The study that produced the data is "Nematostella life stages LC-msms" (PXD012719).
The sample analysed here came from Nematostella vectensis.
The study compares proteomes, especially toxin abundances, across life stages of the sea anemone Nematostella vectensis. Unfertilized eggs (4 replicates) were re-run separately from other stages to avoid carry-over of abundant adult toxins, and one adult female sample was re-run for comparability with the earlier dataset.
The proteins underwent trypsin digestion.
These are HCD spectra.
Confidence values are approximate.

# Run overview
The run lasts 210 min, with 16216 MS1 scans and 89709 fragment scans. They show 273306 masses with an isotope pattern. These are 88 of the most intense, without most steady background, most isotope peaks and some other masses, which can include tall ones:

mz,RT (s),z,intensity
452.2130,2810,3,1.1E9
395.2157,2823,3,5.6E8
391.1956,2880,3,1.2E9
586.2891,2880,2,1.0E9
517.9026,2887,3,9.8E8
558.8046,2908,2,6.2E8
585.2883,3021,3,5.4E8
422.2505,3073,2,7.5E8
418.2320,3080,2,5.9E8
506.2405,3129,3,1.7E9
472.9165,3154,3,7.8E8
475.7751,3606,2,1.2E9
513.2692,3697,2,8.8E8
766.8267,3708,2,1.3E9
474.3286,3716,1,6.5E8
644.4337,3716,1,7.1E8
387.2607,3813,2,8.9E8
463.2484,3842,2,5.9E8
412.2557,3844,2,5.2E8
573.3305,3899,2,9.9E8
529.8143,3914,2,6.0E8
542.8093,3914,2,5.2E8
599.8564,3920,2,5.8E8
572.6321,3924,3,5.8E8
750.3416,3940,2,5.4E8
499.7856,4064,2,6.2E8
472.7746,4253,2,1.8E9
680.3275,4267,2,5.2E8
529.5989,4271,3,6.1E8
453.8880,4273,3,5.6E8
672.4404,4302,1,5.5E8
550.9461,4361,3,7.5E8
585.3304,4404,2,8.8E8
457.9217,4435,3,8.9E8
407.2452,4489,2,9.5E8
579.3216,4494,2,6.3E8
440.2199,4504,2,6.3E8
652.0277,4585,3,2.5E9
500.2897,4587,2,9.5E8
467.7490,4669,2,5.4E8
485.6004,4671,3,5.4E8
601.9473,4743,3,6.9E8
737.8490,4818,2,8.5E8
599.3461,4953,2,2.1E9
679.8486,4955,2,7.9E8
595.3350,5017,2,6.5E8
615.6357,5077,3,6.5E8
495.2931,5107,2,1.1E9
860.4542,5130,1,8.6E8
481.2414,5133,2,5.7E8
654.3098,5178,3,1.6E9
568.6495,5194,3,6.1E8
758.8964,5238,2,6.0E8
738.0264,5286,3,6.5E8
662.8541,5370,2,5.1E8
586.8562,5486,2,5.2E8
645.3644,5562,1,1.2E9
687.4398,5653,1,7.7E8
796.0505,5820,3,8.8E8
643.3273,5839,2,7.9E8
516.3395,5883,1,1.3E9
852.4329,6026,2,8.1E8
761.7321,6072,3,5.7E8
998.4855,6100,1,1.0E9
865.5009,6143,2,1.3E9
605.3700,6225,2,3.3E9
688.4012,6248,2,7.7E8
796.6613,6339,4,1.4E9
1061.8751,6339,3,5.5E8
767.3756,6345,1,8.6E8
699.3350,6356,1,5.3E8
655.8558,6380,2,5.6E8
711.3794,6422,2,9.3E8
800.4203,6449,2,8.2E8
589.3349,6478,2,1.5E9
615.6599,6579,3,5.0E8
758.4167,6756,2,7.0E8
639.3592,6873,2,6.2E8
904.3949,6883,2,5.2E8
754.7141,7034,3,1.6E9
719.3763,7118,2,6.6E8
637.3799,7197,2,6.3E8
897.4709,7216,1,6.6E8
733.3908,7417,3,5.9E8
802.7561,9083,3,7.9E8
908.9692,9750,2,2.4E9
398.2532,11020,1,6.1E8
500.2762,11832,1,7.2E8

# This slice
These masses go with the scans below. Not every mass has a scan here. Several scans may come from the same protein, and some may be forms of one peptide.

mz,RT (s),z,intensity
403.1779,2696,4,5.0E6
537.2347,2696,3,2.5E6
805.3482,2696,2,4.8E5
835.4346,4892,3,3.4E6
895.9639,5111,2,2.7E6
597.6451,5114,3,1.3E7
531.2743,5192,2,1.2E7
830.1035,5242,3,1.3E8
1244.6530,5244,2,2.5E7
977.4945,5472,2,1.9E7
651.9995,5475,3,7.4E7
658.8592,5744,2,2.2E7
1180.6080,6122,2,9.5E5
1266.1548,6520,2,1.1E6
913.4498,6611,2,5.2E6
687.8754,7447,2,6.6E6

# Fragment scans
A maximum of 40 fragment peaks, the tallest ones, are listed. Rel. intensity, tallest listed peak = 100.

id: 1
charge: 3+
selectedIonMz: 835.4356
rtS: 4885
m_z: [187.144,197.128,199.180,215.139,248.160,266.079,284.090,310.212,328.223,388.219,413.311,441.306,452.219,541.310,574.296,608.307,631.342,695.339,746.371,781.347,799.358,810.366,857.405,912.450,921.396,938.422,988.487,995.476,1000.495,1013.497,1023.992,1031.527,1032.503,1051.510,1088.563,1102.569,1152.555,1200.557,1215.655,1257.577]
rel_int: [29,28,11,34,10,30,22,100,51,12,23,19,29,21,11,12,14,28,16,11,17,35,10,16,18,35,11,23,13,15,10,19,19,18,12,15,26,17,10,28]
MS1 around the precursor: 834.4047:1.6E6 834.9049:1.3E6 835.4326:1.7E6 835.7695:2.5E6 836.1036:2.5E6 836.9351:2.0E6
Explained peaks: y2 = 248.16 | y4 = 452.22 | y6 = 608.31 | y7 = 695.34 | y8 = 810.37 | y9 = 938.42 | y10 = 1051.51 | y11 = 1152.56 | y19++ = 1032.50 | b2 = 215.14 | b3 = 328.22 | b4 = 441.31 | y4-CH4SO = 388.22 | y7-CH4SO = 631.34 | y8-CH4SO = 746.37 | y9-NH3 = 921.40 | y11-CH4SO = 1088.56 | y19-CH4SO++ = 1000.50 | y19-NH3++ = 1023.99 | b2-H2O = 197.13 | b3-H2O = 310.21 | a2 = 187.14 | a4 = 413.31
Best match: ITLIPNKEENSLTIQDSGVGM[+15.9949]TK, secure, 99%
Protein: Histidine kinase/HSP90-like ATPase domain-containing protein (NEMVEDRAFT_v1g178640, A7RJ66)

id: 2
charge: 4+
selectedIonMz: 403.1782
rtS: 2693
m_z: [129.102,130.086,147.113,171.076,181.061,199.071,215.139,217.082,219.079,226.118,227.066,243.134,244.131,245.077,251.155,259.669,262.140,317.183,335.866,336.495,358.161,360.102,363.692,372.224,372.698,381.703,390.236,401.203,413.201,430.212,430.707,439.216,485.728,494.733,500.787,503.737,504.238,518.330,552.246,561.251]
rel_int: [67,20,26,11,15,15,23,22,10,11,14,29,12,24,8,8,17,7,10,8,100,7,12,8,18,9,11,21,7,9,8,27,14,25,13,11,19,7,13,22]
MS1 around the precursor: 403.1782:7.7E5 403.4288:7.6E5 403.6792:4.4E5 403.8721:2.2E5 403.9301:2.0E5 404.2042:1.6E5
Explained peaks: y1 = 147.11 | y2 = 262.14 | y3 = 390.24 | y4 = 518.33 | y4++ = 259.67 | y5++ = 317.18 | y6++ = 381.70 | y7++ = 439.22 | y8++ = 503.74 | y9++ = 561.25 | b2 = 243.13 | b3 = 358.16 | y1-H2O = 129.10 | y1-NH3 = 130.09 | y2-H2O = 244.13 | y3-H2O = 372.22 | y4-NH3++ = 251.16 | y6-H2O++ = 372.70 | y7-H2O++ = 430.21 | y7-NH3++ = 430.71 | y8-H2O++ = 494.73 | y9-H2O++ = 552.25 | a2 = 215.14 | internal ED-CO = 217.08 | internal ED-H2O = 227.07 | internal ED = 245.08 | internal DED = 360.10
Best match: IEDMDEDEDKKDK, secure, 99%
Protein: Histidine kinase/HSP90-like ATPase domain-containing protein (NEMVEDRAFT_v1g178640, A7RJ66)

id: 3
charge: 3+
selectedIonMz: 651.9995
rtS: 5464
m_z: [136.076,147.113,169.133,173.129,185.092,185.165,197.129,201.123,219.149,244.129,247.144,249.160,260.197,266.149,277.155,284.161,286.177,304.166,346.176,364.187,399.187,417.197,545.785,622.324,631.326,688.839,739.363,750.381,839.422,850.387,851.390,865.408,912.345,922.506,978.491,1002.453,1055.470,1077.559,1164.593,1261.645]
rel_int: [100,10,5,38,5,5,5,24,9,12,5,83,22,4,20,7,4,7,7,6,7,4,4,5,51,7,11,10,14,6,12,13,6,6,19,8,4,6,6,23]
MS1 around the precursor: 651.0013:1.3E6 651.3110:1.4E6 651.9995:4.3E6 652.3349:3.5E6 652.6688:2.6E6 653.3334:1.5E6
Explained peaks: y1 = 147.11 | y2 = 260.20 | y6 = 750.38 | y7 = 865.41 | y8 = 978.49 | y9 = 1077.56 | y10 = 1164.59 | y11 = 1261.65 | y11++ = 631.33 | y12++ = 688.84 | y13++ = 739.36 | y15++ = 839.42 | b2 = 277.16 | b3 = 364.19 | y11-H2O++ = 622.32 | b3-H2O = 346.18 | a2 = 249.16 | internal LS-CO = 173.13 | internal PS = 185.09 | internal LS = 201.12 | internal KD = 244.13 | internal PSV-H2O = 266.15 | internal PSV = 284.16 | internal DPSV = 399.19 | internal SLTD = 417.20 | immonium Y = 136.08
Best match: YLSLTDPSVLDSC[+57.0215]KDLK, secure, 99%
Protein: Histidine kinase/HSP90-like ATPase domain-containing protein (NEMVEDRAFT_v1g178640, A7RJ66)

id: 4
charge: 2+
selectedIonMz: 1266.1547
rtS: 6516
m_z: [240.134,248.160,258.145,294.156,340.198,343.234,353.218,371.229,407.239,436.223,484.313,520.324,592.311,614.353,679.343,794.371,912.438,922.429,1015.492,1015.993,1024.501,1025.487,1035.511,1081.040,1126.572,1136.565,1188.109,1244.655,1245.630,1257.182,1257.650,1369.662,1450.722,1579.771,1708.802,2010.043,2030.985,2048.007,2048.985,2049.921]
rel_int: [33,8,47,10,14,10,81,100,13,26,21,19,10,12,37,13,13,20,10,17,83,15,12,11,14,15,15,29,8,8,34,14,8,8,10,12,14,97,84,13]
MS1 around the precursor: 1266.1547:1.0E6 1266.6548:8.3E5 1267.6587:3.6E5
Explained peaks: y2 = 248.16 | y4 = 436.22 | y6 = 592.31 | y7 = 679.34 | y8 = 794.37 | y9 = 922.43 | y10 = 1035.51 | y11 = 1136.57 | y14 = 1450.72 | y15 = 1579.77 | y16 = 1708.80 | y19 = 2048.01 | y19++ = 1024.50 | y20++ = 1081.04 | y22++ = 1188.11 | b2 = 258.15 | b3 = 371.23 | b4 = 484.31 | y19-NH3 = 2030.99 | y19-H2O++ = 1015.49 | y19-NH3++ = 1015.99 | b2-H2O = 240.13 | b3-H2O = 353.22 | a3 = 343.23 | parent-NH3++ = 1257.65 | internal PNK = 340.20
Best match: [+43.0058]-ITLIPNKEENSLTIQDSGVGMTK, probable, 90%
Protein: Histidine kinase/HSP90-like ATPase domain-containing protein (NEMVEDRAFT_v1g178640, A7RJ66)

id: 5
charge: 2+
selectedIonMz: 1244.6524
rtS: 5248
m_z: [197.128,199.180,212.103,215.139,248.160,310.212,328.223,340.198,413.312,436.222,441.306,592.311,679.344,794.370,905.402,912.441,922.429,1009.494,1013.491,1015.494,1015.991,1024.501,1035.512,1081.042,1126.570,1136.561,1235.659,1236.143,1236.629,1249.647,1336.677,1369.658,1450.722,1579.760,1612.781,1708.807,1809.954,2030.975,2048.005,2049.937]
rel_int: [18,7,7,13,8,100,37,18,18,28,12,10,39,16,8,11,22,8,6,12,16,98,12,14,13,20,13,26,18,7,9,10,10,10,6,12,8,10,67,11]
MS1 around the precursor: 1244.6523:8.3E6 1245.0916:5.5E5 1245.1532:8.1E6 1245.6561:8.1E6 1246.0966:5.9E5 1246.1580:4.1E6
Relative to scan 1, this peptide measures about 15.99 Da lighter. Recurring here: that scan's b2, b3, b4 and y2. Moved by the same mass: scan 1's y4 to 436.22, y6 to 592.31, y7 to 679.34, y8 to 794.37, y9 to 922.43.
Explained peaks: y2 = 248.16 | y4 = 436.22 | y6 = 592.31 | y7 = 679.34 | y8 = 794.37 | y9 = 922.43 | y10 = 1035.51 | y11 = 1136.56 | y12 = 1249.65 | y13 = 1336.68 | y14 = 1450.72 | y15 = 1579.76 | y16 = 1708.81 | y19 = 2048.01 | y19++ = 1024.50 | y20++ = 1081.04 | b2 = 215.14 | b3 = 328.22 | b4 = 441.31 | b16 = 1809.95 | y9-NH3 = 905.40 | y19-NH3 = 2030.98 | y19-H2O++ = 1015.49 | y19-NH3++ = 1015.99 | b2-H2O = 197.13 | b3-H2O = 310.21 | a4 = 413.31 | parent-NH3++ = 1236.14 | internal PN = 212.10 | internal PNK = 340.20
Best match: ITLIPNKEENSLTIQDSGVGMTK, secure, 99%
Protein: Histidine kinase/HSP90-like ATPase domain-containing protein (NEMVEDRAFT_v1g178640, A7RJ66)

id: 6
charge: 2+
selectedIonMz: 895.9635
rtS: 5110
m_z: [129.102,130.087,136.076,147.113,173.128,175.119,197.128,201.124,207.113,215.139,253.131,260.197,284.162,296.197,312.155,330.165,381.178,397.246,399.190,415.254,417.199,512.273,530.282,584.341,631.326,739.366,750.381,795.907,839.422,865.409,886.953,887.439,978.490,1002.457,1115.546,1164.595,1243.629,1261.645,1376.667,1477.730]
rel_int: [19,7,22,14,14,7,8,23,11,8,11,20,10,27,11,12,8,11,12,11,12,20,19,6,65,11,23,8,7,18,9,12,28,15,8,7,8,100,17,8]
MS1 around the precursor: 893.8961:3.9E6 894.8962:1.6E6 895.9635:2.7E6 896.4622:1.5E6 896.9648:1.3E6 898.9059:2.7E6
Compared with scan 3, the neutral mass is about 163.06 Da lighter. Recurring here: that scan's y6, y7, y8, y10, y11, y11++, y13++ and y15++. Moved by the same mass: that scan's b3 to 201.12 (b2 here).
Explained peaks: y1 = 147.11 | y2 = 260.20 | y6 = 750.38 | y7 = 865.41 | y8 = 978.49 | y10 = 1164.60 | y11 = 1261.65 | y11++ = 631.33 | y12 = 1376.67 | y13 = 1477.73 | y13++ = 739.37 | y14++ = 795.91 | y15++ = 839.42 | b2 = 201.12 | b4 = 415.25 | b5 = 530.28 | y1-H2O = 129.10 | y1-NH3 = 130.09 | y11-H2O = 1243.63 | b3-H2O = 296.20 | b4-H2O = 397.25 | b5-H2O = 512.27 | a2 = 173.13 | parent-H2O++ = 886.95 | internal LT-H2O = 197.13 | internal LT = 215.14 | internal PSV = 284.16 | internal LTD-H2O = 312.16 | internal LTD = 330.17 | internal DPSV = 399.19 | internal SLTD = 417.20
Best match: LSLTDPSVLDSC[+57.0215]KDLK, secure, 99%
Protein: Histidine kinase/HSP90-like ATPase domain-containing protein (NEMVEDRAFT_v1g178640, A7RJ66)

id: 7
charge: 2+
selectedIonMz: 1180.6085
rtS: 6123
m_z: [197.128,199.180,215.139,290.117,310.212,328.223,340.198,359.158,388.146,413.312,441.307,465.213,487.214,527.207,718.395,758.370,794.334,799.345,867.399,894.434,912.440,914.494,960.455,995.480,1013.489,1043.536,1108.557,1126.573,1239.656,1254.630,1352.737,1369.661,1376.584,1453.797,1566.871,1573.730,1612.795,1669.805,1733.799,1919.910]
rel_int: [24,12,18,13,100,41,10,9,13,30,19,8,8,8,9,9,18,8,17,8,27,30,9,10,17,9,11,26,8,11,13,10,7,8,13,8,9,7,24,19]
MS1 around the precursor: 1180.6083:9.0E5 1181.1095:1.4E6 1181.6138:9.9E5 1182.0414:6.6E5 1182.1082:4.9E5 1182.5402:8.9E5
Relative to scan 5, the neutral mass is about 128.09 Da lighter. Recurring here: scan 5's b2, b3 and b4. Moved by the same mass, divided by the ion's charge: scan 5's y9 to 794.33 (y8 here), y19 to 1919.91 (y18 here), y19++ to 960.46 (y18++ here).
Explained peaks: y8 = 794.33 | y18 = 1919.91 | y18++ = 960.46 | b2 = 215.14 | b3 = 328.22 | b4 = 441.31 | b11 = 1239.66 | b12 = 1352.74 | b13 = 1453.80 | b14 = 1566.87 | y3-H2O = 290.12 | b2-H2O = 197.13 | b3-H2O = 310.21 | b13-H2O++ = 718.40 | a4 = 413.31 | internal PNK = 340.20 | internal DSGV = 359.16 | internal QDSG = 388.15
Best match: ITLIPNKEENSLTIQDSGVGMT, probable, 90%
Protein: Histidine kinase/HSP90-like ATPase domain-containing protein (NEMVEDRAFT_v1g178640, A7RJ66)

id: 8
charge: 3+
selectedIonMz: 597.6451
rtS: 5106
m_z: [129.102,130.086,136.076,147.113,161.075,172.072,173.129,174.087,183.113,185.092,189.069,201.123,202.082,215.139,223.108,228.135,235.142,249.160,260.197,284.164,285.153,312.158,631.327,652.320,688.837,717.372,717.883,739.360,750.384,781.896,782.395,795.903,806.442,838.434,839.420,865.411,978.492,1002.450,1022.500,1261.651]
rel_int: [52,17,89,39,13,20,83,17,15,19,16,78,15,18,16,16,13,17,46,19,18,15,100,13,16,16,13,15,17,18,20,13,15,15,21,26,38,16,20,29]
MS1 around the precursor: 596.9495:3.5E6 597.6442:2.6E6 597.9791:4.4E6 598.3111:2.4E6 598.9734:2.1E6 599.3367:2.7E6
Same neutral mass as scan 6, in a different charge state and at about the same time. Shared peaks include that scan's y6, y7, y8, y11, y11++, y13++, y14++ and y15++.
Explained peaks: y1 = 147.11 | y2 = 260.20 | y6 = 750.38 | y7 = 865.41 | y8 = 978.49 | y11 = 1261.65 | y11++ = 631.33 | y12++ = 688.84 | y13++ = 739.36 | y14++ = 795.90 | y15++ = 839.42 | b2 = 201.12 | y1-H2O = 129.10 | y1-NH3 = 130.09 | b2-H2O = 183.11 | a2 = 173.13 | internal PS = 185.09 | internal LT = 215.14
Best match: LSLTDPSVLDSC[+57.0215]KDLK, secure, 99%
Protein: Histidine kinase/HSP90-like ATPase domain-containing protein (NEMVEDRAFT_v1g178640, A7RJ66)

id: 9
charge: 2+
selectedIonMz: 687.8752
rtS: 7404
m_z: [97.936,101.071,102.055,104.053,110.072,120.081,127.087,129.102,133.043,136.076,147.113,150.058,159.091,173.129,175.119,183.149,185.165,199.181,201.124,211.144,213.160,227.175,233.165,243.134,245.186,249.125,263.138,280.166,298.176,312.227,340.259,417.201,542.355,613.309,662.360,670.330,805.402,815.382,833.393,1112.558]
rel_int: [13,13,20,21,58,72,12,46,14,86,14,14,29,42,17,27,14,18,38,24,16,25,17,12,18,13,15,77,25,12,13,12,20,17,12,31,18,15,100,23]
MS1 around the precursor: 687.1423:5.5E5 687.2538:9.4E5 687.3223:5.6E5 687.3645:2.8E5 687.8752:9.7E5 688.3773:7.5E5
Explained peaks: y2 = 245.19 | y5 = 542.36 | b5 = 613.31 | b6 = 670.33 | b7 = 833.39 | b7++ = 417.20 | y2-H2O = 227.18 | b7-H2O = 815.38 | b10-H2O = 1112.56 | a7 = 805.40 | internal LS-CO = 173.13 | internal PL-CO = 183.15 | internal LS = 201.12 | internal PL = 211.14 | internal PLS-H2O = 280.17 | internal PLS = 298.18 | immonium Q = 101.07 | immonium H = 110.07 | immonium F = 120.08 | immonium Y = 136.08
Best match: HSQFIGYPLSLL, favoured, 70%; else other, outside chance, 30%
Protein: Histidine kinase/HSP90-like ATPase domain-containing protein (NEMVEDRAFT_v1g178640, A7RJ66), if the peptide is right

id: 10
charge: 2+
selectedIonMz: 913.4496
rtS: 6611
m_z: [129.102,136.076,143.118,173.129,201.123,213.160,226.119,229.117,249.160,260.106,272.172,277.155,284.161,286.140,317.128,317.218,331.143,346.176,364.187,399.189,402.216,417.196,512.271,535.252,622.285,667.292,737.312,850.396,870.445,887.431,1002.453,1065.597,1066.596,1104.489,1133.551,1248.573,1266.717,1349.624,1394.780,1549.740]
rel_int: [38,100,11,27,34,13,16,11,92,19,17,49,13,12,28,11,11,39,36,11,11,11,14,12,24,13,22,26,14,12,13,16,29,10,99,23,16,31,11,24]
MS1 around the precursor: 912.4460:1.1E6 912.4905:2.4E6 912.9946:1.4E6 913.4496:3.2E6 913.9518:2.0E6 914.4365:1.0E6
Compared with scan 3, this peptide measures about 128.09 Da lighter. Shared peaks include that scan's b2 and b3. Shifted by that mass: scan 3's y6 to 622.29 (y5 here), y7 to 737.31 (y6 here), y8 to 850.40 (y7 here), y11 to 1133.55 (y10 here).
Explained peaks: y4 = 535.25 | y5 = 622.29 | y6 = 737.31 | y7 = 850.40 | y10 = 1133.55 | y11 = 1248.57 | y12 = 1349.62 | y14 = 1549.74 | b2 = 277.16 | b3 = 364.19 | y2-H2O = 229.12 | b3-H2O = 346.18 | a2 = 249.16 | internal LS-CO = 173.13 | internal LS = 201.12 | internal VL = 213.16 | internal PSV = 284.16 | internal DPSV = 399.19 | internal SLTD = 417.20 | internal PSVLD = 512.27 | immonium Y = 136.08
Best match: YLSLTDPSVLDSC[+57.0215]KDL, secure, 99%
Protein: Histidine kinase/HSP90-like ATPase domain-containing protein (NEMVEDRAFT_v1g178640, A7RJ66)

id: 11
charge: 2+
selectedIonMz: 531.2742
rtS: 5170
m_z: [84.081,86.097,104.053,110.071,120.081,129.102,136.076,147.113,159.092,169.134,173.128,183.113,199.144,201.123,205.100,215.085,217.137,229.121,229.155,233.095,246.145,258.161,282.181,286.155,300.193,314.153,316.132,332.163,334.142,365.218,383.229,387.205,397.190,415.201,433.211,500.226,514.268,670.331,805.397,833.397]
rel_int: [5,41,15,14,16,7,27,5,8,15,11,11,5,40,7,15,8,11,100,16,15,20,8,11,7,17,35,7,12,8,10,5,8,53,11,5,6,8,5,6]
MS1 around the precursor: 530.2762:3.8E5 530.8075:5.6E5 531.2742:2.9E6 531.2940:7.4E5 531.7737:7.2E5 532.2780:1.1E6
Explained peaks: y2 = 229.16 | b4 = 500.23 | b6 = 670.33 | b7 = 833.40 | a7 = 805.40 | immonium L/I = 86.10 | immonium H = 110.07 | immonium F = 120.08 | immonium Y = 136.08
Best match: HSQFIGYPL, outside chance, 35%; else other, favoured, 65%
Protein: Histidine kinase/HSP90-like ATPase domain-containing protein (NEMVEDRAFT_v1g178640, A7RJ66), if the peptide is right

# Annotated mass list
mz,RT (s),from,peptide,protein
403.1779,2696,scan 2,IEDMDEDEDKKDK,Histidine kinase/HSP90-like ATPase domain-containing protein (A7RJ66)
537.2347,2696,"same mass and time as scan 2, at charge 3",IEDMDEDEDKKDK,Histidine kinase/HSP90-like ATPase domain-containing protein (A7RJ66)
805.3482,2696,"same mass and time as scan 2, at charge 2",IEDMDEDEDKKDK,Histidine kinase/HSP90-like ATPase domain-containing protein (A7RJ66)
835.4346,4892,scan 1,ITLIPNKEENSLTIQDSGVGM[+15.9949]TK,Histidine kinase/HSP90-like ATPase domain-containing protein (A7RJ66)
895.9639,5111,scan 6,LSLTDPSVLDSC[+57.0215]KDLK,Histidine kinase/HSP90-like ATPase domain-containing protein (A7RJ66)
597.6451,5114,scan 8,LSLTDPSVLDSC[+57.0215]KDLK,Histidine kinase/HSP90-like ATPase domain-containing protein (A7RJ66)
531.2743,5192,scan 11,HSQFIGYPL (only a guess),"Histidine kinase/HSP90-like ATPase domain-containing protein (A7RJ66), if the peptide is right"
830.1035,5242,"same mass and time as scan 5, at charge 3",ITLIPNKEENSLTIQDSGVGMTK,Histidine kinase/HSP90-like ATPase domain-containing protein (A7RJ66)
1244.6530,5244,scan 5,ITLIPNKEENSLTIQDSGVGMTK,Histidine kinase/HSP90-like ATPase domain-containing protein (A7RJ66)
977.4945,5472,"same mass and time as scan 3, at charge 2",YLSLTDPSVLDSC[+57.0215]KDLK,Histidine kinase/HSP90-like ATPase domain-containing protein (A7RJ66)
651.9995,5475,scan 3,YLSLTDPSVLDSC[+57.0215]KDLK,Histidine kinase/HSP90-like ATPase domain-containing protein (A7RJ66)
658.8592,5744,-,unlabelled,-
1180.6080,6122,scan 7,ITLIPNKEENSLTIQDSGVGMT,Histidine kinase/HSP90-like ATPase domain-containing protein (A7RJ66)
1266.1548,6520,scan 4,[+43.0058]-ITLIPNKEENSLTIQDSGVGMTK,Histidine kinase/HSP90-like ATPase domain-containing protein (A7RJ66)
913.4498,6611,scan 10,YLSLTDPSVLDSC[+57.0215]KDL,Histidine kinase/HSP90-like ATPase domain-containing protein (A7RJ66)
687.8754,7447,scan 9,HSQFIGYPLSLL (uncertain),"Histidine kinase/HSP90-like ATPase domain-containing protein (A7RJ66), if the peptide is right"

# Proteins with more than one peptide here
- Scans 1, 2, 3, 4, 5, 6, 7, 8 and 10: 6 peptides of Histidine kinase/HSP90-like ATPase domain-containing protein (NEMVEDRAFT_v1g178640, A7RJ66). These scans cover residues 60-99 and 256-268 of its 727 residues. Scans 9 and 11 may belong here too.